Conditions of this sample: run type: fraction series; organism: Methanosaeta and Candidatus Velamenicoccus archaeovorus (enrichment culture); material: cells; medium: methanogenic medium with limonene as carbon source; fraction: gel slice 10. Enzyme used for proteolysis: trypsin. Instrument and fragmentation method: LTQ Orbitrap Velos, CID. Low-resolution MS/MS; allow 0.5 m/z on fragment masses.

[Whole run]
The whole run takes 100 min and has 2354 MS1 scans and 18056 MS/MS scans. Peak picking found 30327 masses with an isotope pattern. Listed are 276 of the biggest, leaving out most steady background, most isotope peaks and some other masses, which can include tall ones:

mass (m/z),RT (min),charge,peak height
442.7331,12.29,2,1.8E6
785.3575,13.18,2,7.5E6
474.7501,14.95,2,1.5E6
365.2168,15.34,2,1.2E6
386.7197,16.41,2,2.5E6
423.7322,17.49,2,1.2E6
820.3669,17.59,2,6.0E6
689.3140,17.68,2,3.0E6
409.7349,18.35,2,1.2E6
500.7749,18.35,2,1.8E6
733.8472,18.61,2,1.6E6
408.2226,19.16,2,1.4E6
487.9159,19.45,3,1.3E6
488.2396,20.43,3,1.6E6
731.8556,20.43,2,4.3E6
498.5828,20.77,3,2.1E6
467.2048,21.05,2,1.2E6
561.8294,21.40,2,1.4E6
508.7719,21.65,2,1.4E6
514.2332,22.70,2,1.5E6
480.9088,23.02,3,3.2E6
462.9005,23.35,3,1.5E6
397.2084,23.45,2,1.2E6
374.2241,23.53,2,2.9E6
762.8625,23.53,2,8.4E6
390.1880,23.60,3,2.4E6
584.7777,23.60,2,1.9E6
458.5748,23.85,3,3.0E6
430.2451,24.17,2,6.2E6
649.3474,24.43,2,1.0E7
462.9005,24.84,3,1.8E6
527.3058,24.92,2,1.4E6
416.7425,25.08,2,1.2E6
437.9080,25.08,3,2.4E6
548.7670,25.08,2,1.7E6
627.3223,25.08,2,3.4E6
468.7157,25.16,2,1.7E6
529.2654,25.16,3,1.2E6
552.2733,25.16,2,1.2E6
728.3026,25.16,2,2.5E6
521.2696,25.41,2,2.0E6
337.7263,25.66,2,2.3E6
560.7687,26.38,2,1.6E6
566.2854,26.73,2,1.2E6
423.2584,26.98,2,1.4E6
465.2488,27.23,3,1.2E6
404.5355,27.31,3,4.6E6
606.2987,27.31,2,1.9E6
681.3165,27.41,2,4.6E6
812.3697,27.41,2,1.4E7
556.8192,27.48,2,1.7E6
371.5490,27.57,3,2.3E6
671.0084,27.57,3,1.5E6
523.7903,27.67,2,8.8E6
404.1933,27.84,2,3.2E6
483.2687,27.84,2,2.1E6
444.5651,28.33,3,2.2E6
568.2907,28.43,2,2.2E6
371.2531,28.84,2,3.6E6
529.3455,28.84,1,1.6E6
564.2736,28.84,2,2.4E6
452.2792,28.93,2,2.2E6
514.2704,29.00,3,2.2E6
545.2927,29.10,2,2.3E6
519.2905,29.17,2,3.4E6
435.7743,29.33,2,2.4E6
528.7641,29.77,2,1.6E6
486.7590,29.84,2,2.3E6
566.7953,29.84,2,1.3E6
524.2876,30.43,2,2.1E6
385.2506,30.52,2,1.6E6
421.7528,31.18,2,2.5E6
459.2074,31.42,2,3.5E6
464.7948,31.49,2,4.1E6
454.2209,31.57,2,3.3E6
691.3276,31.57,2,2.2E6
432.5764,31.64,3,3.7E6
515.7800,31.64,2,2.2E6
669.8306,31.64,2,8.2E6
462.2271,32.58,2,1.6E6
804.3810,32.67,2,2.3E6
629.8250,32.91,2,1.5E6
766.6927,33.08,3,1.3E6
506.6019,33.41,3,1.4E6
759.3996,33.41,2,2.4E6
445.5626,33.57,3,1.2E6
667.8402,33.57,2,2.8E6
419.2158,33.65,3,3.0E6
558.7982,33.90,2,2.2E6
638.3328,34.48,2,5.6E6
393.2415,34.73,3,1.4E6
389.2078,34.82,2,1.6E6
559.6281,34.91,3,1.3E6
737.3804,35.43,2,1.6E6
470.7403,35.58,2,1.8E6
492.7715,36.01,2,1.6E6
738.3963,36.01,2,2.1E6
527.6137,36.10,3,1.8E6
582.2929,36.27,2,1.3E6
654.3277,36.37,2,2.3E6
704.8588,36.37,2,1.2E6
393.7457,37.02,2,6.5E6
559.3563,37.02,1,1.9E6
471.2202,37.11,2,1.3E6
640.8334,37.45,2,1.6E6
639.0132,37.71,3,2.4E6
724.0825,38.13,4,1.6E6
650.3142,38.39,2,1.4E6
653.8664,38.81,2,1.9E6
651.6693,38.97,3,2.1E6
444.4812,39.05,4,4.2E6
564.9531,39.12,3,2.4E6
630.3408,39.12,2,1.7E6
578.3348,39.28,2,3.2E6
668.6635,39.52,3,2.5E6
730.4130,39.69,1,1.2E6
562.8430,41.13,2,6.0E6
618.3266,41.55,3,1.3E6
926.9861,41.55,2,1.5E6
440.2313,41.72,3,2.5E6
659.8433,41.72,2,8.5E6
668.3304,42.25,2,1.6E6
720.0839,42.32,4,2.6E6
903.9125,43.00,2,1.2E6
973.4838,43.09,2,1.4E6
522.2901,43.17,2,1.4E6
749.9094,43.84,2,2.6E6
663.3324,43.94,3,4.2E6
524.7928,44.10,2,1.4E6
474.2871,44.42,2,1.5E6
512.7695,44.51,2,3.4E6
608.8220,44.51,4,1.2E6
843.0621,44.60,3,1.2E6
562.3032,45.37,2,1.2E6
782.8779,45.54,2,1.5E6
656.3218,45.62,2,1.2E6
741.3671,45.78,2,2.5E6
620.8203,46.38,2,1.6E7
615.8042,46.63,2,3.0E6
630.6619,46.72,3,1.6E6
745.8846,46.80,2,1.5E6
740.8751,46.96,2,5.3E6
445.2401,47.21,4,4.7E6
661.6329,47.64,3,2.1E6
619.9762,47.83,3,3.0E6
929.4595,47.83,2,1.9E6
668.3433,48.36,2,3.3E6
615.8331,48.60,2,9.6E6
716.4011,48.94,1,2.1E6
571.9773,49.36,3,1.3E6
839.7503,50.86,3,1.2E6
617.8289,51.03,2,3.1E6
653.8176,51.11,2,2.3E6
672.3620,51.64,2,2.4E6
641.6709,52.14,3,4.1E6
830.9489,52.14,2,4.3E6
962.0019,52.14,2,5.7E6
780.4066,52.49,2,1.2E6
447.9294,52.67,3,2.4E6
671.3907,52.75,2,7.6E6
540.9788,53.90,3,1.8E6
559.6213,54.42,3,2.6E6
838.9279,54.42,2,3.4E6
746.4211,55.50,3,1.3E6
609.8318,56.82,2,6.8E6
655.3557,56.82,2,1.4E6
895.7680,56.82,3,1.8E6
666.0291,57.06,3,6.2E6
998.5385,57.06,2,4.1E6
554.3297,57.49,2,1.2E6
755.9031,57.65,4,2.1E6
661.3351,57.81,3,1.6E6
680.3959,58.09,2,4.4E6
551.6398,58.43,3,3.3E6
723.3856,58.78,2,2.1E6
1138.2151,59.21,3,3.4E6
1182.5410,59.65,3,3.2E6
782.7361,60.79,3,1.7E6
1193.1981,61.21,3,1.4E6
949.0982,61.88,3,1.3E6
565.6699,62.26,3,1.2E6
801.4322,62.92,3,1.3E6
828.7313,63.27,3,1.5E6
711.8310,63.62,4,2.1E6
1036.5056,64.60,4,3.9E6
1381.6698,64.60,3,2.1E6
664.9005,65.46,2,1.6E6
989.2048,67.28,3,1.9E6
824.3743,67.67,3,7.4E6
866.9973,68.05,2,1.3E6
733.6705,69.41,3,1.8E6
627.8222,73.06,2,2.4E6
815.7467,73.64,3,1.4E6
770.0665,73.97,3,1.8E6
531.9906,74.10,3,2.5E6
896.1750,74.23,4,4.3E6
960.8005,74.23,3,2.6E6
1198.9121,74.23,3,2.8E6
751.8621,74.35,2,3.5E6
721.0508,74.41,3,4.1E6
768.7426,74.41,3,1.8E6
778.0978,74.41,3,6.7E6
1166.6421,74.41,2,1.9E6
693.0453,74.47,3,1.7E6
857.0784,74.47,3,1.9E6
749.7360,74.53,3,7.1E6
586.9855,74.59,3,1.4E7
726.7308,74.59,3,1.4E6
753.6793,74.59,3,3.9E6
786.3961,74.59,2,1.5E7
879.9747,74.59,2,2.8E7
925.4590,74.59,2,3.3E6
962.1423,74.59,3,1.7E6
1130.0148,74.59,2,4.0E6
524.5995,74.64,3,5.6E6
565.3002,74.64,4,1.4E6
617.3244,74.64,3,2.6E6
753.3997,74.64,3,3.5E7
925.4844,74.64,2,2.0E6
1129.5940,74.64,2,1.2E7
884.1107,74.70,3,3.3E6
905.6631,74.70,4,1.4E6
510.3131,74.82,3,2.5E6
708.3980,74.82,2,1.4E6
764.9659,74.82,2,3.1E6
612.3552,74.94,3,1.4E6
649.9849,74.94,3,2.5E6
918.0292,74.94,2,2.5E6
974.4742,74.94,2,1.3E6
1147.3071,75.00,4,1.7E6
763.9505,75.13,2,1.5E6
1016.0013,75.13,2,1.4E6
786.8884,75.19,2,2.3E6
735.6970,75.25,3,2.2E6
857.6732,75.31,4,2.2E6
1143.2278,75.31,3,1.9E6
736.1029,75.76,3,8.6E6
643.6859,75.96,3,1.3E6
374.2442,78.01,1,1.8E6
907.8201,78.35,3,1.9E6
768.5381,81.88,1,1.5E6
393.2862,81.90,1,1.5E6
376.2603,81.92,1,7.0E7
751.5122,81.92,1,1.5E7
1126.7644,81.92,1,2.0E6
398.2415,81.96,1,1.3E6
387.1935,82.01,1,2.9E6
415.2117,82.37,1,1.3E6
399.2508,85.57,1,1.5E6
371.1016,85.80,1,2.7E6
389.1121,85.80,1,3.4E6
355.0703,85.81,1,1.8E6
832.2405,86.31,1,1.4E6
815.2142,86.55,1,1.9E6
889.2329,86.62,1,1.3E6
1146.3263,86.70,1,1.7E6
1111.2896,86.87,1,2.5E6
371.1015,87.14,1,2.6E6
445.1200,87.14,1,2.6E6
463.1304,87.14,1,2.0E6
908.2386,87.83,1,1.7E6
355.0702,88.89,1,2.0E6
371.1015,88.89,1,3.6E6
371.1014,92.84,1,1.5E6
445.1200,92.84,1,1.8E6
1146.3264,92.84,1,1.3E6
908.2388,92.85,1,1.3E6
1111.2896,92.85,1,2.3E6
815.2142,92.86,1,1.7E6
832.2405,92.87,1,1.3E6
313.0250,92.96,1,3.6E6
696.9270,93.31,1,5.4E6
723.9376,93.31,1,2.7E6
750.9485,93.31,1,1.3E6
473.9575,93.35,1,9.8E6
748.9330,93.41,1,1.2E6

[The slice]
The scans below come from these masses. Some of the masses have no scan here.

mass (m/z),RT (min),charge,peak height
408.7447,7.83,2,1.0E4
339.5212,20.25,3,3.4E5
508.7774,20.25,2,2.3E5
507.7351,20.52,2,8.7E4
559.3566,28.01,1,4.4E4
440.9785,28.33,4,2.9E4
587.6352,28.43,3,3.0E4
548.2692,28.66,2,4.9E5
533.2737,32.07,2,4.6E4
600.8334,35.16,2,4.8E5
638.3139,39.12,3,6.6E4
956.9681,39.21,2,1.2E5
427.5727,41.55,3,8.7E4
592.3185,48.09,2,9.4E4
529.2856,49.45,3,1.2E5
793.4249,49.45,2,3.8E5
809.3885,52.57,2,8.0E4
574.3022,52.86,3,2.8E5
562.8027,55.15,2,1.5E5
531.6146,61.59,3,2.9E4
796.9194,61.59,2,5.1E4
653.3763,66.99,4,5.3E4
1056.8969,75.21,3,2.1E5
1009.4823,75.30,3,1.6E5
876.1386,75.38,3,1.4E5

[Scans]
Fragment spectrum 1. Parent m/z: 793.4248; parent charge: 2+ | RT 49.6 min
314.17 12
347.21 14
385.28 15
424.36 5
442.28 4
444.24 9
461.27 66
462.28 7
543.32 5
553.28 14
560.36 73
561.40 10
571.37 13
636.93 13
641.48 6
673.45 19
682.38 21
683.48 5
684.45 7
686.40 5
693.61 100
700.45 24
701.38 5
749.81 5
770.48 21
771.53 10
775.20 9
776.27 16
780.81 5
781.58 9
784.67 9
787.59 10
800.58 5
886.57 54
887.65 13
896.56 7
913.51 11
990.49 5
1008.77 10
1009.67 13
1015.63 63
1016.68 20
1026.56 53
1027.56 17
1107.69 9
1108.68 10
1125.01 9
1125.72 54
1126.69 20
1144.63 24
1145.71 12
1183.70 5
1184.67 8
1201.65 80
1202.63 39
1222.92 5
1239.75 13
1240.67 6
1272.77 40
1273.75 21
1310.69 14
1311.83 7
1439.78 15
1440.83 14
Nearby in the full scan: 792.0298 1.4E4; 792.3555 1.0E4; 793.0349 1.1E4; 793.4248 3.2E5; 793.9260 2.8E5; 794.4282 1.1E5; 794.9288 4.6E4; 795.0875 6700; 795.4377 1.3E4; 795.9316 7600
Interpreted peaks:
| m/z | ion |
|---|---|
| 314.17 | b3 |
| 347.21 | y3 |
| 385.28 | b4 |
| 424.36 | b5-H2O |
| 442.28 | b5 |
| 444.24 | y4-NH3 |
| 461.27 | y4 |
| 462.28 | y4 13C |
| 553.28 | b6-H2O |
| 560.36 | y5 |
| 561.40 | y5 13C |
| 571.37 | b6 |
| 636.93 | y12²⁺ |
| 673.45 | y6 |
| 682.38 | b7-H2O |
| 683.48 | b7-H2O 13C |
| 684.45 | y13-H2O²⁺ |
| 693.61 | y13²⁺ |
| 700.45 | b7 |
| 701.38 | b7 13C |
| 749.81 | y14²⁺ |
| 770.48 | y7-NH3 |
| 771.53 | y7-NH3 13C |
| 784.67 | precursor-H2O²⁺ |
| 787.59 | y7 |
| 886.57 | y8 |
| 887.65 | y8 13C |
| 896.56 | b9-NH3 |
| 913.51 | b9 |
| 1015.63 | y9 |
| 1016.68 | y9 13C |
| 1026.56 | b10 |
| 1027.56 | b10 13C |
| 1107.69 | b11-H2O |
| 1108.68 | b11-NH3 |
| 1125.72 | b11 |
| 1126.69 | b11 13C |
| 1144.63 | y10 |
| 1145.71 | y10 13C |
| 1183.70 | y11-H2O |
| 1184.67 | y11-NH3 |
| 1201.65 | y11 |
| 1202.63 | y11 13C |
| 1239.75 | b12 |
| 1240.67 | b12 13C |
| 1272.77 | y12 |
| 1273.75 | y12 13C |
| 1310.69 | b13 |
| 1311.83 | b13 13C |
| 1439.78 | b14 |
| 1440.83 | b14 13C |
Candidate: SLLAGEEVNIVNAEK [near certain, 99%]

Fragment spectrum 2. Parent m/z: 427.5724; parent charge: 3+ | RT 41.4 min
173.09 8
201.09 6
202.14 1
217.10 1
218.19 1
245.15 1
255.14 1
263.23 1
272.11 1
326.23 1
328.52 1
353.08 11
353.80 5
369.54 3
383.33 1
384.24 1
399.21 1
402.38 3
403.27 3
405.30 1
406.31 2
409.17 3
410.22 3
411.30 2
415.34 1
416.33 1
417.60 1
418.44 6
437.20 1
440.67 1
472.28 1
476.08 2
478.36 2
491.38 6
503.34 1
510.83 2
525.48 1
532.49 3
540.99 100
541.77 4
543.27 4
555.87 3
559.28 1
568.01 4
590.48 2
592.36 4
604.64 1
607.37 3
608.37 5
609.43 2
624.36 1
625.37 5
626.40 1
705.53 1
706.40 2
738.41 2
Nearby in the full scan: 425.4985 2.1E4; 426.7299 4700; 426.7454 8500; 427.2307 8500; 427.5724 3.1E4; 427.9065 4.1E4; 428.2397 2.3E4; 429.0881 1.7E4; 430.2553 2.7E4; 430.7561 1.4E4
Interpreted peaks:
| m/z | ion |
|---|---|
| 201.09 | y2-NH3 |
| 353.08 | b3-H2O |
| 402.38 | b7²⁺ |
| 532.49 | b9²⁺ |
| 543.27 | b5 |
| 568.01 | b10²⁺ |
| 625.37 | y5 |
| 626.40 | y5 13C |
| 738.41 | y6 |
Candidate: RVDTALM(ox)FIAK [near certain, 99%]

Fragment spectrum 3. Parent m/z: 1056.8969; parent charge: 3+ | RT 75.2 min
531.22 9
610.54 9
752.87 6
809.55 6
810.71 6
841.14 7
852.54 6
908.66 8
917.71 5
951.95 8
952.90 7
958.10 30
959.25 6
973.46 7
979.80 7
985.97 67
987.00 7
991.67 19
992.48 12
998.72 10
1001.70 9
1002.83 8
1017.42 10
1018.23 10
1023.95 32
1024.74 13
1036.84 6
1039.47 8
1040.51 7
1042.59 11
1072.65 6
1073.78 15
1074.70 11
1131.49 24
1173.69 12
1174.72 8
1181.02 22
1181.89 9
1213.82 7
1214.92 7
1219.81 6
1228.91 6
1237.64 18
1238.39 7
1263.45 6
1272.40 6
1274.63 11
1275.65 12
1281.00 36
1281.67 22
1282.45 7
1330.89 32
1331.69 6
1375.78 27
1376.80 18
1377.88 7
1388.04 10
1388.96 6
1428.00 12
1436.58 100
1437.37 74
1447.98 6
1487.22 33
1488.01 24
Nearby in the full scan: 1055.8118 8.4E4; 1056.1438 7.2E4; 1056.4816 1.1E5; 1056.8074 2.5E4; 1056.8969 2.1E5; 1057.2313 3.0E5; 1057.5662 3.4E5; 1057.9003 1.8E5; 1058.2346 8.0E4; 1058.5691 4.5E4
Interpreted peaks:
| m/z | ion |
|---|---|
| 531.22 | y5 |
| 809.55 | b8 |
| 852.54 | y16²⁺ |
| 958.10 | y27³⁺ |
| 991.67 | y28³⁺ |
| 998.72 | b19²⁺ |
| 1001.70 | y9 |
| 1017.42 | y19²⁺ |
| 1023.95 | y29³⁺ |
| 1072.65 | y10 |
| 1073.78 | y20²⁺ |
| 1131.49 | y21²⁺ |
| 1173.69 | y11 |
| 1174.72 | y11 13C |
| 1181.02 | y22²⁺ |
| 1213.82 | b23²⁺ |
| 1219.81 | b12-H2O |
| 1237.64 | b12 |
| 1263.45 | b24²⁺ |
| 1274.63 | y12 |
| 1281.00 | y24²⁺ |
| 1375.78 | y13 |
| 1376.80 | y13 13C |
| 1388.04 | y26²⁺ |
| 1436.58 | y27²⁺ |
| 1487.22 | y28²⁺ |
Candidate: VPTPDVSLVDLTVEAEKTTTAEEVIAALEK [near certain, 99%]

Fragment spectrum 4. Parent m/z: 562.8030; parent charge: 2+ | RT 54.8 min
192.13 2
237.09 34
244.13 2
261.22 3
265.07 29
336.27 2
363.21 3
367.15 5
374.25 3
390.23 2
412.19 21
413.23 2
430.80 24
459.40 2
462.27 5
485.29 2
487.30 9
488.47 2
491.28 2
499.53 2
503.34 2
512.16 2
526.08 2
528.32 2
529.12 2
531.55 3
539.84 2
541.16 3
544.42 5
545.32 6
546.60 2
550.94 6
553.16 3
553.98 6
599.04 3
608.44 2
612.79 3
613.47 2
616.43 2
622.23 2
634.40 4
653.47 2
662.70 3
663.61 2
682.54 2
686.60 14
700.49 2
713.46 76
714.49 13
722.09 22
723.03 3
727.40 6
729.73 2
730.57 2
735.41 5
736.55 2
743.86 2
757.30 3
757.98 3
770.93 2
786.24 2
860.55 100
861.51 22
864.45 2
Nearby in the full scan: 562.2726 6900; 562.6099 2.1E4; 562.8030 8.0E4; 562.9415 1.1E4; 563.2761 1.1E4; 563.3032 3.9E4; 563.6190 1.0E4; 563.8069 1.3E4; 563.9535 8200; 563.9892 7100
Interpreted peaks:
| m/z | ion |
|---|---|
| 237.09 | a2 |
| 261.22 | y2 |
| 265.07 | b2 |
| 390.23 | y3 |
| 412.19 | b3 |
| 413.23 | b3 13C |
| 430.80 | y7²⁺ |
| 485.29 | y4-H2O |
| 713.46 | y6 |
| 714.49 | y6 13C |
| 735.41 | b6 |
| 736.55 | b6 13C |
| 860.55 | y7 |
| 861.51 | y7 13C |
| 864.45 | b7 |
Candidate: TYFPLLENK [near certain, 99%]

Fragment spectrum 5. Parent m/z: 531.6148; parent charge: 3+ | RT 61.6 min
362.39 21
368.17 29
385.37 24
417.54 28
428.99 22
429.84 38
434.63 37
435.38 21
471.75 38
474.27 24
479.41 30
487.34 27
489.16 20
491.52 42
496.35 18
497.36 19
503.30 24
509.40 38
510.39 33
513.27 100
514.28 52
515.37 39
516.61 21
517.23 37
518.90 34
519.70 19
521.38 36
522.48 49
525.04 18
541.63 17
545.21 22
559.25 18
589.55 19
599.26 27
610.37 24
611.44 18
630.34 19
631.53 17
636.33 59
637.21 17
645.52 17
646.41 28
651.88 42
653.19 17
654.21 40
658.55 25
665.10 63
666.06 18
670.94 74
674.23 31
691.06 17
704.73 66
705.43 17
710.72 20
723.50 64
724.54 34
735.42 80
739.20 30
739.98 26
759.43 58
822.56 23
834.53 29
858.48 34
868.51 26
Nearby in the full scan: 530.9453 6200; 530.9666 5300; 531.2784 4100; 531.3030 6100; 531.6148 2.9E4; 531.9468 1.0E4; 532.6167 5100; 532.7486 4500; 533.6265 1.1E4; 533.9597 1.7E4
Interpreted peaks:
| m/z | ion |
|---|---|
| 429.84 | b8²⁺ |
| 474.27 | y8²⁺ |
| 479.41 | b9²⁺ |
| 503.30 | y4-H2O |
| 521.38 | y4 |
| 636.33 | y5 |
| 637.21 | y5 13C |
| 646.41 | b6 |
| 735.42 | y6 |
| 759.43 | b7 |
| 834.53 | y7 |
| 858.48 | b8 |
Candidate: ALFDQALVVDPNYK [near certain, 99%]

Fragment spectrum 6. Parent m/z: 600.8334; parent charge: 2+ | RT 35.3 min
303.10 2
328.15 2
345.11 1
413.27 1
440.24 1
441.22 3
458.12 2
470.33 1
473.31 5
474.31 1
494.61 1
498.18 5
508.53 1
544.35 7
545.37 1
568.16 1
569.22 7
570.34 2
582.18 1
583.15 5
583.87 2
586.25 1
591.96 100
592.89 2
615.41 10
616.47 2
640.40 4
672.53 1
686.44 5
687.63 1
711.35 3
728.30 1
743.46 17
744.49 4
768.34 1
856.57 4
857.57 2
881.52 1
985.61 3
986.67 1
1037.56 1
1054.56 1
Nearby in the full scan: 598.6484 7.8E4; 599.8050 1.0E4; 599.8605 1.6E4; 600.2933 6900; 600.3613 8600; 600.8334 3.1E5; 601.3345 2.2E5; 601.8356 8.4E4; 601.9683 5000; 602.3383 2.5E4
Interpreted peaks:
| m/z | ion |
|---|---|
| 441.22 | b4-NH3 |
| 473.31 | y5 |
| 474.31 | y5 13C |
| 498.18 | b5-NH3 |
| 544.35 | y6 |
| 545.37 | y6 13C |
| 569.22 | b6-NH3 |
| 570.34 | b6-NH3 13C |
| 591.96 | precursor-H2O²⁺ |
| 615.41 | y7 |
| 616.47 | y7 13C |
| 640.40 | b7-NH3 |
| 686.44 | y8 |
| 687.63 | y8 13C |
| 711.35 | b8-NH3 |
| 743.46 | y9 |
| 744.49 | y9 13C |
| 856.57 | y10 |
| 857.57 | y10 13C |
| 985.61 | y11 |
| 986.67 | y11 13C |
Candidate: QSELGAAAGLGVK [near certain, 99%]

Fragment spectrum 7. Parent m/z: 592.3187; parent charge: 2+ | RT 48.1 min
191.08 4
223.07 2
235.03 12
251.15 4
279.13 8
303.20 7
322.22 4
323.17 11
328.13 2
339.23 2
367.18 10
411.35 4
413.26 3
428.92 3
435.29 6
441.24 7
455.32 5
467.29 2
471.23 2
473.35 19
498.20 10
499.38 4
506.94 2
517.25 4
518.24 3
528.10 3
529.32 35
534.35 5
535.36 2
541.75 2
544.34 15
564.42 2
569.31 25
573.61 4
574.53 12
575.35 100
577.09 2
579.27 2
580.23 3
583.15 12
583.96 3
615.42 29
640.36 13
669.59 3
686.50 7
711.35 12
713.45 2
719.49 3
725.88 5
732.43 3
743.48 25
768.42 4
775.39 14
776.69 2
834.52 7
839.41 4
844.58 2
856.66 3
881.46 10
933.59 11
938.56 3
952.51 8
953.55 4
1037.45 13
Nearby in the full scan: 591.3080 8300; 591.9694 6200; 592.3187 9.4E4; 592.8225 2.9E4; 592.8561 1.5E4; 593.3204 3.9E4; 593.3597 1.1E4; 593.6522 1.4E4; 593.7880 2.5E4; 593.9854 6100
Relative to scan 6, the neutral mass is about 17.03 Da lighter. Shared peaks include scan 6's y5, y6, y7, y8, y9 and y10.
Interpreted peaks:
| m/z | ion |
|---|---|
| 303.20 | y3 |
| 328.13 | b3 |
| 413.26 | a4 |
| 441.24 | b4 |
| 455.32 | y5-H2O |
| 473.35 | y5 |
| 498.20 | b5 |
| 499.38 | b5 13C |
| 544.34 | y6 |
| 569.31 | b6 |
| 583.15 | precursor-H2O²⁺ |
| 615.42 | y7 |
| 640.36 | b7 |
| 686.50 | y8 |
| 711.35 | b8 |
| 743.48 | y9 |
| 768.42 | b9 |
| 856.66 | y10 |
| 881.46 | b10 |
| 938.56 | b11 |
| 1037.45 | b12 |
Candidate: (pyro)-QSELGAAAGLGVK [near certain, 99%]

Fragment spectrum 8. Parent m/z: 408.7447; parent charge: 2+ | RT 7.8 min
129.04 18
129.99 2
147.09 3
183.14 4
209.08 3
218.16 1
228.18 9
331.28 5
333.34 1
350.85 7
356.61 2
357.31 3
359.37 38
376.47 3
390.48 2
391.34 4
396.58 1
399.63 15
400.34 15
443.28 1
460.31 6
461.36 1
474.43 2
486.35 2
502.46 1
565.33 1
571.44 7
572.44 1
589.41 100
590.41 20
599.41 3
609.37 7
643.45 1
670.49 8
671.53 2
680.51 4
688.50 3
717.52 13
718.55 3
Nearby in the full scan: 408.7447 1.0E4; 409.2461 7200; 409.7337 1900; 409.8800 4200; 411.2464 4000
Interpreted peaks:
| m/z | ion |
|---|---|
| 129.04 | y1-H2O |
| 147.09 | y1 |
| 228.18 | b2 |
| 331.28 | y3 |
| 357.31 | b3 |
| 359.37 | y6²⁺ |
| 399.63 | precursor-H2O²⁺ |
| 460.31 | y4 |
| 461.36 | y4 13C |
| 486.35 | b4 |
| 589.41 | y5 |
| 590.41 | y5 13C |
| 599.41 | b5 |
| 670.49 | b6 |
| 671.53 | b6 13C |
| 717.52 | y6 |
| 718.55 | y6 13C |
Candidate: VKEELAK [near certain, 99%]

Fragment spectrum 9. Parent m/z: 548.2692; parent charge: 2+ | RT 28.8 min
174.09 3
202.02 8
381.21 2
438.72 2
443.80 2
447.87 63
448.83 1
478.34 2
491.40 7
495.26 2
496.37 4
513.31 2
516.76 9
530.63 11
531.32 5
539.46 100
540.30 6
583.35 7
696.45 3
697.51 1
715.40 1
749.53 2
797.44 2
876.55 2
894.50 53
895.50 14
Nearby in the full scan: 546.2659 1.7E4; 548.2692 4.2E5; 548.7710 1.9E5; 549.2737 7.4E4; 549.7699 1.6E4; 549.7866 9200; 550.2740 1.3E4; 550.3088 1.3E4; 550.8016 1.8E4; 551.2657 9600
Interpreted peaks:
| m/z | ion |
|---|---|
| 174.09 | a2 |
| 202.02 | b2 |
| 381.21 | y3 |
| 438.72 | y8-H2O²⁺ |
| 447.87 | y8²⁺ |
| 491.40 | y9²⁺ |
| 495.26 | b5-H2O |
| 513.31 | b5 |
| 539.46 | precursor-H2O²⁺ |
| 696.45 | y6 |
| 697.51 | y6 13C |
| 715.40 | b7 |
| 894.50 | y8 |
| 895.50 | y8 13C |
Candidate: NSPTLSDYAK [near certain, 99%]

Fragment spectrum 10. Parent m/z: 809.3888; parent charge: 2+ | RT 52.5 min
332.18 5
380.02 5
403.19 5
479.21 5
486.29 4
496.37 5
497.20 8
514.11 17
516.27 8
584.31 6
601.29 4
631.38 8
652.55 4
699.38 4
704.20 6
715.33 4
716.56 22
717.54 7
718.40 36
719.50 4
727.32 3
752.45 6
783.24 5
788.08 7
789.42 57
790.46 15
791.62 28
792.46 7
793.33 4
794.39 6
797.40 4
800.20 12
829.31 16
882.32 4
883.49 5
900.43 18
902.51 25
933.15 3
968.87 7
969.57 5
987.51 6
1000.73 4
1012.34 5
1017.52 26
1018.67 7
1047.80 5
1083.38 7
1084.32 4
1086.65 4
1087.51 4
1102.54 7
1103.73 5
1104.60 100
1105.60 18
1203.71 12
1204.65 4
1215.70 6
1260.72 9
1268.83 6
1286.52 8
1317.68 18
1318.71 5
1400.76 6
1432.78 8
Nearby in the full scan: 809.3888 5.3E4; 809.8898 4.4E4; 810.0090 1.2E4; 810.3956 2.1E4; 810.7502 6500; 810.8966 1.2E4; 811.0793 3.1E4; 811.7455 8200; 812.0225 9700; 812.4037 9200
Interpreted peaks: no assignments
Candidate: unassigned

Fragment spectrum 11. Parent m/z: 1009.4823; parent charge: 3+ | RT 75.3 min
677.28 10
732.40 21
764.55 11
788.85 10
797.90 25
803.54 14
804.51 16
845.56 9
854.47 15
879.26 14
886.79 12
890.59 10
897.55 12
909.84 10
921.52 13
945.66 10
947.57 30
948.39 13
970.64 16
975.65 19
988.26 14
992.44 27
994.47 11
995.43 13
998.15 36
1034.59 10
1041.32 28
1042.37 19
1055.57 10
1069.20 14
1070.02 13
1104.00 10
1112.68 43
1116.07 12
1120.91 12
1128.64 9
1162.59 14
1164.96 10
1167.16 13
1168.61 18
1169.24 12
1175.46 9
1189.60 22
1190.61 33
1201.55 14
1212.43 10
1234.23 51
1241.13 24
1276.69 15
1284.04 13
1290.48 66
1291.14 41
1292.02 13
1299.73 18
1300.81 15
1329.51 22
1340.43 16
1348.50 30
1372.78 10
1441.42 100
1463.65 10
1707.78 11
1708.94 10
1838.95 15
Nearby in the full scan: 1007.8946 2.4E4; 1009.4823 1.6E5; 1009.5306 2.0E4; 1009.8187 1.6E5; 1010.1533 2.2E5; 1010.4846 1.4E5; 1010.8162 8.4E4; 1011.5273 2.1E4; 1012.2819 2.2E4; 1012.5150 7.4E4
Interpreted peaks:
| m/z | ion |
|---|---|
| 803.54 | y6 |
| 804.51 | b7 |
| 890.59 | y7 |
| 947.57 | y8 |
| 948.39 | y8 13C |
| 1069.20 | b19²⁺ |
| 1189.60 | y10 |
| 1290.48 | b23²⁺ |
| 1299.73 | b12 |
| 1300.81 | b12 13C |
| 1463.65 | y25²⁺ |
Candidate: TFANLQENPNAVYMIMNQGSEILDWK [very likely, 90%]

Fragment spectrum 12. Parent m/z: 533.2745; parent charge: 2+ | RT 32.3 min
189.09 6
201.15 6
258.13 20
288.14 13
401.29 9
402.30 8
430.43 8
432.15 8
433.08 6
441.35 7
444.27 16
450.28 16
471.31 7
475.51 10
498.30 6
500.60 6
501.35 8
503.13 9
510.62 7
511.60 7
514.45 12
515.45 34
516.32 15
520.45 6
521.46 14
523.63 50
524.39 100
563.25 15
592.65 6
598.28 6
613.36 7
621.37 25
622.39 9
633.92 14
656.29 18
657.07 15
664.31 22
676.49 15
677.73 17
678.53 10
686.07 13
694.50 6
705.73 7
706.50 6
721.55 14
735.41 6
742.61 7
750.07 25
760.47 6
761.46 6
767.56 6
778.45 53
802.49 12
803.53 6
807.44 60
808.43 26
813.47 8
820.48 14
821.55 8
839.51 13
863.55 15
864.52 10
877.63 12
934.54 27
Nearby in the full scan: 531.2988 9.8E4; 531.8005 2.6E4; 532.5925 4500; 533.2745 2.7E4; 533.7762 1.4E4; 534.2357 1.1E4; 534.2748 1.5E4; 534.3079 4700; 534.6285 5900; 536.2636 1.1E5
Interpreted peaks:
| m/z | ion |
|---|---|
| 189.09 | b2 |
| 201.15 | y2-NH3 |
| 288.14 | b3 |
| 450.28 | y4 |
| 503.13 | b5 |
| 524.39 | precursor-H2O²⁺ |
| 563.25 | y5 |
| 598.28 | b6-H2O |
| 664.31 | y6 |
| 760.47 | y7-H2O |
| 778.45 | y7 |
| 820.48 | a8 |
| 877.63 | y8 |
| 934.54 | y9 |
Candidate: MGVNTITMAK [near certain, 99%]

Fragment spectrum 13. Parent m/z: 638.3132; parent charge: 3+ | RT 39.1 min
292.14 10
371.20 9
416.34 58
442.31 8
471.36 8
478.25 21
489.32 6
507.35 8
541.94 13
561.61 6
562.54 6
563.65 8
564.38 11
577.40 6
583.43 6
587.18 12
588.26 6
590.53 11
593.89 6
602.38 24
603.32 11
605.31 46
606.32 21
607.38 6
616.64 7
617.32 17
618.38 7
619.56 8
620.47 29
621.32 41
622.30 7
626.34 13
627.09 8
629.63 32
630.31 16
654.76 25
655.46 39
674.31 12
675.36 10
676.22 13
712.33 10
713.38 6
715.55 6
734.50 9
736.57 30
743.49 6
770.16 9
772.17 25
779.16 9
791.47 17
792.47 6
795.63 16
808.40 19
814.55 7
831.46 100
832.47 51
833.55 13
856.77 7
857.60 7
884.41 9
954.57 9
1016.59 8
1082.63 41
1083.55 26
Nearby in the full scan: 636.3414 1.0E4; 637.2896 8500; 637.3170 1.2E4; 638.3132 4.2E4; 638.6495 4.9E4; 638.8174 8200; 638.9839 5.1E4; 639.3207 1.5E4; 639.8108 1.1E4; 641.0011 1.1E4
Interpreted peaks:
| m/z | ion |
|---|---|
| 371.20 | b4 |
| 416.34 | y8²⁺ |
| 442.31 | b5 |
| 541.94 | b10²⁺ |
| 564.38 | y5 |
| 577.40 | a6 |
| 590.53 | b11²⁺ |
| 605.31 | b6 |
| 606.32 | b6 13C |
| 617.32 | y6-H2O or y11-H2O²⁺ |
| 626.34 | y11²⁺ |
| 654.76 | y12²⁺ |
| 734.50 | y7 |
| 736.57 | y13²⁺ |
| 772.17 | y14²⁺ |
| 791.47 | b8 |
| 792.47 | b8 13C |
| 814.55 | y8-NH3 |
| 831.46 | y8 |
| 832.47 | y8 13C |
| 884.41 | b17²⁺ |
| 954.57 | b9 |
| 1082.63 | b10 |
| 1083.55 | b10 13C |
Candidate: LSAVAYGEYQPVASNDTK [near certain, 99%]

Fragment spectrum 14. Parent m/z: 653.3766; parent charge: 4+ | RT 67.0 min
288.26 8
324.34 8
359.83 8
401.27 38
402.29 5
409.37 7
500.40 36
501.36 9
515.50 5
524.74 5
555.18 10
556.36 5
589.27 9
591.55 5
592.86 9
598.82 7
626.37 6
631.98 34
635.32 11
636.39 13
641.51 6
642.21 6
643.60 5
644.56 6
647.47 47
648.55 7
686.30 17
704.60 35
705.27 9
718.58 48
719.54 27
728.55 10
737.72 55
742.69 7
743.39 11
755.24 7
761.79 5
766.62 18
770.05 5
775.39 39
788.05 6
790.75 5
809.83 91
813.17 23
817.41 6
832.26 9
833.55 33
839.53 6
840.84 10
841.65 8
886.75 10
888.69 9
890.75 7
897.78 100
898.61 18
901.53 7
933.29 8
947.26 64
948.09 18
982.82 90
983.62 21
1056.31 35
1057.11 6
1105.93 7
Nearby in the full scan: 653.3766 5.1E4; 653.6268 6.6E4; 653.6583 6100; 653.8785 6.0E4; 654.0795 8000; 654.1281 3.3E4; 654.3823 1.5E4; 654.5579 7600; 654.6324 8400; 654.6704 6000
Interpreted peaks:
| m/z | ion |
|---|---|
| 288.26 | y2 |
| 324.34 | y5²⁺ |
| 359.83 | y6²⁺ |
| 401.27 | y3 |
| 402.29 | y3 13C |
| 409.37 | y7²⁺ |
| 500.40 | y4 |
| 501.36 | y4 13C |
| 555.18 | b6 or b17-H2O³⁺ |
| 636.39 | b7-H2O |
| 647.47 | y5 |
| 648.55 | y5 13C |
| 686.30 | y19³⁺ |
| 704.60 | b14²⁺ |
| 718.58 | y6 |
| 719.54 | y6 13C |
| 737.72 | b22³⁺ |
| 766.62 | y22³⁺ |
| 775.39 | b23³⁺ |
| 809.83 | y23³⁺ |
| 813.17 | b24³⁺ |
| 817.41 | y7 |
| 832.26 | b17-H2O²⁺ |
| 833.55 | y24³⁺ |
| 839.53 | b9 |
| 840.84 | b17²⁺ |
| 886.75 | y16²⁺ |
| 888.69 | b18-H2O²⁺ |
| 897.78 | b18²⁺ |
| 947.26 | b19²⁺ |
| 982.82 | b20²⁺ |
| 1056.31 | b21²⁺ |
| 1105.93 | b22²⁺ |
Candidate: IAEAAVVGKPDEVKGESIVAFVILR [near certain, 99%]

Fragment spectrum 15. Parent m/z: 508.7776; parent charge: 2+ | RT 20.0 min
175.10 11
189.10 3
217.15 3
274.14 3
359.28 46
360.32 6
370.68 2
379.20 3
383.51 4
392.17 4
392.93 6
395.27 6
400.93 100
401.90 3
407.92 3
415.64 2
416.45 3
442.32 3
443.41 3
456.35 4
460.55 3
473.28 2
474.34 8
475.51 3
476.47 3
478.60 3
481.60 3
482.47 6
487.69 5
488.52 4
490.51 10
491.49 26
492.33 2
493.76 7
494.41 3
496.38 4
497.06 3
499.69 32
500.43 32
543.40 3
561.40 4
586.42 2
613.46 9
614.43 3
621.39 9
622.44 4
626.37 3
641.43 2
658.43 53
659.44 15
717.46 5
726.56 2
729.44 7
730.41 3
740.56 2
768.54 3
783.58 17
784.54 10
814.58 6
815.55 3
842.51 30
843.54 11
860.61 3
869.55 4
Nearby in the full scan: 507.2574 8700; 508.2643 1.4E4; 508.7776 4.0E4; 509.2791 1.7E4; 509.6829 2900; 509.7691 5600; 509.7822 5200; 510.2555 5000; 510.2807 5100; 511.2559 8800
Interpreted peaks:
| m/z | ion |
|---|---|
| 175.10 | y1 |
| 189.10 | a2 |
| 217.15 | b2 |
| 274.14 | b3 |
| 359.28 | y3 |
| 360.32 | y3 13C |
| 400.93 | y7²⁺ |
| 474.34 | y4 |
| 475.51 | y4 13C |
| 499.69 | precursor-H2O²⁺ |
| 543.40 | b5 |
| 613.46 | y5-NH3 |
| 614.43 | y5-NH3 13C |
| 641.43 | b6-NH3 |
| 658.43 | b6 |
| 659.44 | b6 13C |
| 726.56 | y6-NH3 |
| 729.44 | b7 |
| 730.41 | b7 13C |
| 783.58 | y7-NH3 |
| 784.54 | y7-NH3 13C |
| 842.51 | b8 |
| 843.54 | b8 13C |
Candidate: SEGIRDAIR [near certain, 98%]

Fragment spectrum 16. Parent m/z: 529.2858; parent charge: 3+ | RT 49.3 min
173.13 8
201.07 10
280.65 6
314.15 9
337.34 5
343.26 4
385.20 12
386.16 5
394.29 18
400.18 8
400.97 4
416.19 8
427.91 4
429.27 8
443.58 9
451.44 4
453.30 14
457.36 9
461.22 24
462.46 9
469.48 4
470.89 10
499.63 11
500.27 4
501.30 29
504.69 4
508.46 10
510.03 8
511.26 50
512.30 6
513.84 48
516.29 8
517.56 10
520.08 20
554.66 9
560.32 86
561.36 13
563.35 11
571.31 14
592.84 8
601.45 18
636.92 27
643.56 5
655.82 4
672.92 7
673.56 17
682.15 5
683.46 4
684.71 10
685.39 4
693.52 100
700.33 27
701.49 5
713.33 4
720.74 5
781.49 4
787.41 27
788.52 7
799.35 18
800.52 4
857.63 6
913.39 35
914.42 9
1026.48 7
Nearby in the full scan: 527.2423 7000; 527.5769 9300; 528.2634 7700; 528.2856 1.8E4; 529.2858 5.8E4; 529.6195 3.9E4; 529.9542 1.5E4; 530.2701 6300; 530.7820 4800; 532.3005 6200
Same neutral mass as scan 1, at another charge and at about the same time. Shared peaks include that scan's b7, b9, b10, y4, y5, y7, y12²⁺ and y13²⁺.
Interpreted peaks:
| m/z | ion |
|---|---|
| 173.13 | a2 |
| 201.07 | b2 |
| 280.65 | y5²⁺ |
| 314.15 | b3 |
| 337.34 | y6²⁺ |
| 385.20 | b4 |
| 394.29 | y7²⁺ |
| 400.18 | b8²⁺ |
| 443.58 | y8²⁺ |
| 457.36 | b9²⁺ |
| 461.22 | y4 |
| 508.46 | y9²⁺ |
| 513.84 | b10²⁺ |
| 560.32 | y5 |
| 561.36 | y5 13C |
| 563.35 | b11²⁺ |
| 571.31 | b6 |
| 601.45 | y11²⁺ |
| 636.92 | y12²⁺ |
| 655.82 | b13²⁺ |
| 693.52 | y13²⁺ |
| 700.33 | b7 |
| 701.49 | b7 13C |
| 781.49 | b8-H2O |
| 787.41 | y7 |
| 788.52 | y7 13C |
| 799.35 | b8 |
| 800.52 | b8 13C |
| 913.39 | b9 |
| 914.42 | b9 13C |
| 1026.48 | b10 |
Candidate: SLLAGEEVNIVNAEK [near certain, 99%]

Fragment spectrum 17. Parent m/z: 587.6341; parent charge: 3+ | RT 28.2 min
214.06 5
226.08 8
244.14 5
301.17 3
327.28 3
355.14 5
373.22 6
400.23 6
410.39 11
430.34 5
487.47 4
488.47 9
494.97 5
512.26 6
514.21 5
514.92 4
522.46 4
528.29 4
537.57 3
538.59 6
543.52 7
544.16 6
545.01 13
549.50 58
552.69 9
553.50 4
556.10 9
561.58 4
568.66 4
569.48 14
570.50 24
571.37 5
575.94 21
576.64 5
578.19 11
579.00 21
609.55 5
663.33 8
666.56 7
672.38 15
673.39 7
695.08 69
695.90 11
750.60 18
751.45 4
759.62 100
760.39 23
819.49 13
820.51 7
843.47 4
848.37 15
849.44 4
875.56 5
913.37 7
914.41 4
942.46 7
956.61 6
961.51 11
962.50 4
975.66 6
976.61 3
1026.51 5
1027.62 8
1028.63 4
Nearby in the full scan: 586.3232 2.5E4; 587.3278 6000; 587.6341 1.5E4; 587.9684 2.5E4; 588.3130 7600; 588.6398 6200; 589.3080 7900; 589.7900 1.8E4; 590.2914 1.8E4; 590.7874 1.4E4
Interpreted peaks:
| m/z | ion |
|---|---|
| 244.14 | b2 |
| 373.22 | b3 |
| 400.23 | y3 |
| 410.39 | y7²⁺ |
| 430.34 | b4 |
| 488.47 | y9²⁺ |
| 528.29 | y4 |
| 544.16 | b5 |
| 545.01 | y10²⁺ |
| 549.50 | y15³⁺ |
| 609.55 | y11²⁺ |
| 666.56 | y12²⁺ |
| 672.38 | y6 |
| 695.08 | y13²⁺ |
| 750.60 | y14-H2O²⁺ |
| 759.62 | y14²⁺ |
| 819.49 | y7 |
| 820.51 | y7 13C |
| 843.47 | b8 |
| 942.46 | b9 |
| 975.66 | y9 |
| 976.61 | y9 13C |
Candidate: DKEGNEIGVFSGKQPR [near certain, 99%]

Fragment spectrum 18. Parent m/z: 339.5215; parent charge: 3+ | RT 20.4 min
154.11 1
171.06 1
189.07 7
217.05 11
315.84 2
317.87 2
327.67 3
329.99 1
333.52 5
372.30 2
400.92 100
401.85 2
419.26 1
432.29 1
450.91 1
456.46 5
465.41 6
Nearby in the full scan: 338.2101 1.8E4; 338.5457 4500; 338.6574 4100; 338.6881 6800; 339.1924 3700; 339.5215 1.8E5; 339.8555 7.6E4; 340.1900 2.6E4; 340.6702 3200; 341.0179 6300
Interpreted peaks:
| m/z | ion |
|---|---|
| 189.07 | a2 |
| 217.05 | b2 |
| 372.30 | y6²⁺ |
| 400.92 | y7²⁺ |
| 465.41 | y8²⁺ |
Candidate: SEGIRDAIR [near certain, 98%]

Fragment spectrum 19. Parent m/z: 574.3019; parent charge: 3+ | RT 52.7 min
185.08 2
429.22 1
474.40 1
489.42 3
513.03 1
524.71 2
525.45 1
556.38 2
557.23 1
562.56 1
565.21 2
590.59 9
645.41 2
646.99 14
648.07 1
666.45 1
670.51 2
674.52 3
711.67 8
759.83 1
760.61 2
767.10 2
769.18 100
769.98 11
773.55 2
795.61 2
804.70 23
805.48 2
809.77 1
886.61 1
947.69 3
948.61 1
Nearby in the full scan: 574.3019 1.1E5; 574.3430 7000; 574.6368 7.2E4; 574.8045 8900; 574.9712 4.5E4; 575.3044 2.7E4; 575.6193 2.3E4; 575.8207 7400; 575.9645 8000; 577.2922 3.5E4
Interpreted peaks:
| m/z | ion |
|---|---|
| 185.08 | b2 |
| 489.42 | y10²⁺ |
| 524.71 | y11²⁺ |
| 590.59 | y12²⁺ |
| 646.99 | y13²⁺ |
| 711.67 | y14²⁺ |
| 769.18 | y15²⁺ |
| 795.61 | y16-H2O²⁺ |
| 804.70 | y16²⁺ |
Candidate: LADEIMAGFKGEGAAIK [near certain, 99%]

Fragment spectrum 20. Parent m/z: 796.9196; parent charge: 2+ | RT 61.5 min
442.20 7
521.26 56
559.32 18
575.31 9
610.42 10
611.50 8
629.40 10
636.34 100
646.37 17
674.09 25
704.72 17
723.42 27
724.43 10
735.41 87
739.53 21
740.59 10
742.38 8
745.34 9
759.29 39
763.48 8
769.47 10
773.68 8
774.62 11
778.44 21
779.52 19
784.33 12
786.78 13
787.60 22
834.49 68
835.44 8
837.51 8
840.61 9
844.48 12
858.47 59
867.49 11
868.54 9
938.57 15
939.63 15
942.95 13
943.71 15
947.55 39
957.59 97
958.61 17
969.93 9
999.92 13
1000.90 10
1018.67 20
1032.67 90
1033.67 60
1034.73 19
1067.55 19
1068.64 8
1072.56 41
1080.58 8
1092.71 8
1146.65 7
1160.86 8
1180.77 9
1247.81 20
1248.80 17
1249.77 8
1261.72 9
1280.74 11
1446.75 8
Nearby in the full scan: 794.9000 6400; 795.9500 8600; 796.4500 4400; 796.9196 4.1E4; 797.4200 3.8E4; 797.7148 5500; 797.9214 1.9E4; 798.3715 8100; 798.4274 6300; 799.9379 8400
The same neutral mass as scan 5, in a different charge state and at about the same time. Shared peaks include that scan's b6, b8, y4, y5, y6 and y7.
Interpreted peaks:
| m/z | ion |
|---|---|
| 521.26 | y4 |
| 575.31 | b5 |
| 629.40 | b6-NH3 |
| 636.34 | y5 |
| 646.37 | b6 |
| 735.41 | y6 |
| 742.38 | b7-NH3 |
| 834.49 | y7 |
| 835.44 | y7 13C |
| 858.47 | b8 |
| 939.63 | b9-H2O |
| 947.55 | y8 |
| 957.59 | b9 |
| 958.61 | b9 13C |
| 1018.67 | y9 |
| 1072.56 | b10 |
| 1146.65 | y10 |
| 1261.72 | y11 |
| 1446.75 | b13 |
Candidate: ALFDQALVVDPNYK [near certain, 99%]

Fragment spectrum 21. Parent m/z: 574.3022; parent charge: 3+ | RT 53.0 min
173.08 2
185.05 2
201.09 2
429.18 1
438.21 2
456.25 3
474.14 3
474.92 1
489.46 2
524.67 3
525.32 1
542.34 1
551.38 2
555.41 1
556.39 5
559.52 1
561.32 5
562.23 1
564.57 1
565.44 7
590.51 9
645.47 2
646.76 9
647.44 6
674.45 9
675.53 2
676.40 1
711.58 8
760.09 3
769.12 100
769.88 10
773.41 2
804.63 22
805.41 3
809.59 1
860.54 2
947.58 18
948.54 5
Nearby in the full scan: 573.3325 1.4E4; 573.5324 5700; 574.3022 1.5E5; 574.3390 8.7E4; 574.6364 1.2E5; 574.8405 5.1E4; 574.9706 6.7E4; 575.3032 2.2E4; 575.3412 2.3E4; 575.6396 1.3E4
The same precursor as scan 19 and at about the same time. Recurring here: scan 19's y11²⁺, y12²⁺, y13²⁺, y14²⁺, y15²⁺ and y16²⁺.
Interpreted peaks:
| m/z | ion |
|---|---|
| 524.67 | y11²⁺ |
| 590.51 | y12²⁺ |
| 646.76 | y13²⁺ |
| 711.58 | y14²⁺ |
| 760.09 | y15-H2O²⁺ |
| 769.12 | y15²⁺ |
| 804.63 | y16²⁺ |
Candidate: LADEIMAGFKGEGAAIK [near certain, 99%]

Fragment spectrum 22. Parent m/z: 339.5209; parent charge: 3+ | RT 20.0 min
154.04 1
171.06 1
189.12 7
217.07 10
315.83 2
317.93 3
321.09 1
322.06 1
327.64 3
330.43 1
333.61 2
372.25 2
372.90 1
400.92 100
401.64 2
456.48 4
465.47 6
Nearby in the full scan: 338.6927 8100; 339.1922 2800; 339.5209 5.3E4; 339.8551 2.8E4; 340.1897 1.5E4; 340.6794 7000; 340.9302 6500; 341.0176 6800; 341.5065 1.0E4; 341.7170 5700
The same precursor as scan 18 and at about the same time. Recurring here: that scan's b2, y6²⁺, y7²⁺ and y8²⁺.
Interpreted peaks:
| m/z | ion |
|---|---|
| 189.12 | a2 |
| 217.07 | b2 |
| 372.25 | y6²⁺ |
| 400.92 | y7²⁺ |
| 465.47 | y8²⁺ |
Candidate: SEGIRDAIR [near certain, 99%]

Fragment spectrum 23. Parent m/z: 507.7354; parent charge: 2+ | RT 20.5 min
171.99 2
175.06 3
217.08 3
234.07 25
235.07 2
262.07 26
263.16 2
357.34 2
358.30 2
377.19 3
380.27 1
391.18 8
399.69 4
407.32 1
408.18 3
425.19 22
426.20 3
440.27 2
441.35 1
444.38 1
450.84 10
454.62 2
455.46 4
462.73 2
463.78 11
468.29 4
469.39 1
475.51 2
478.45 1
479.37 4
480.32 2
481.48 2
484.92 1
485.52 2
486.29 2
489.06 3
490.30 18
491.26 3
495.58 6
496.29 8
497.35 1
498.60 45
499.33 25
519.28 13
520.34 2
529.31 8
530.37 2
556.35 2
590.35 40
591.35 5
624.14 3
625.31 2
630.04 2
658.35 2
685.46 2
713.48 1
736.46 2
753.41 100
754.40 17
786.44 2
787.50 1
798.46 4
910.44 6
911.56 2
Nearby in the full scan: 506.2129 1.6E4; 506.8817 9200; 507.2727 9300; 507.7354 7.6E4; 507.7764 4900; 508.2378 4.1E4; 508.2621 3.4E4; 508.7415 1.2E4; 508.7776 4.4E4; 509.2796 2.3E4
Interpreted peaks:
| m/z | ion |
|---|---|
| 175.06 | y1 |
| 234.07 | a2 |
| 262.07 | y2 or b2 |
| 391.18 | y3 |
| 408.18 | b3-NH3 |
| 425.19 | b3 |
| 426.20 | b3 13C |
| 450.84 | y7²⁺ |
| 468.29 | a4 |
| 496.29 | b4 |
| 497.35 | b4 13C |
| 498.60 | precursor-H2O²⁺ |
| 519.28 | y4 |
| 520.34 | y4 13C |
| 590.35 | y5 |
| 591.35 | y5 13C |
| 624.14 | b5 |
| 625.31 | b5 13C |
| 753.41 | y6 |
| 754.40 | y6 13C |
Candidate: NFYAQESR [near certain, 99%]

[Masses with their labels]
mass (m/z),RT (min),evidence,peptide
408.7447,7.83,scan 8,VKEELAK
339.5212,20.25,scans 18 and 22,SEGIRDAIR
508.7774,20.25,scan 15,SEGIRDAIR
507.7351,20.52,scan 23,NFYAQESR
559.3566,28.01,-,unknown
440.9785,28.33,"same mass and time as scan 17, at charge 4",DKEGNEIGVFSGKQPR
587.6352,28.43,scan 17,DKEGNEIGVFSGKQPR
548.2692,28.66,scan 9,NSPTLSDYAK
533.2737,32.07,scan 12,MGVNTITMAK
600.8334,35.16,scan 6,QSELGAAAGLGVK
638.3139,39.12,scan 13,LSAVAYGEYQPVASNDTK
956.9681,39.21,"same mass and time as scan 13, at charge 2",LSAVAYGEYQPVASNDTK
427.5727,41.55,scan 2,RVDTALM(ox)FIAK
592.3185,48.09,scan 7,(pyro)-QSELGAAAGLGVK
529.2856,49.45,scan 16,SLLAGEEVNIVNAEK
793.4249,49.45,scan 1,SLLAGEEVNIVNAEK
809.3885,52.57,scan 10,unknown
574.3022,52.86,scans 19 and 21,LADEIMAGFKGEGAAIK
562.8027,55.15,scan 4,TYFPLLENK
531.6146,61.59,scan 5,ALFDQALVVDPNYK
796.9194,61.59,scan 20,ALFDQALVVDPNYK
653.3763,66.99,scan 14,IAEAAVVGKPDEVKGESIVAFVILR
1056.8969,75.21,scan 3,VPTPDVSLVDLTVEAEKTTTAEEVIAALEK
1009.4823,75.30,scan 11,TFANLQENPNAVYMIMNQGSEILDWK
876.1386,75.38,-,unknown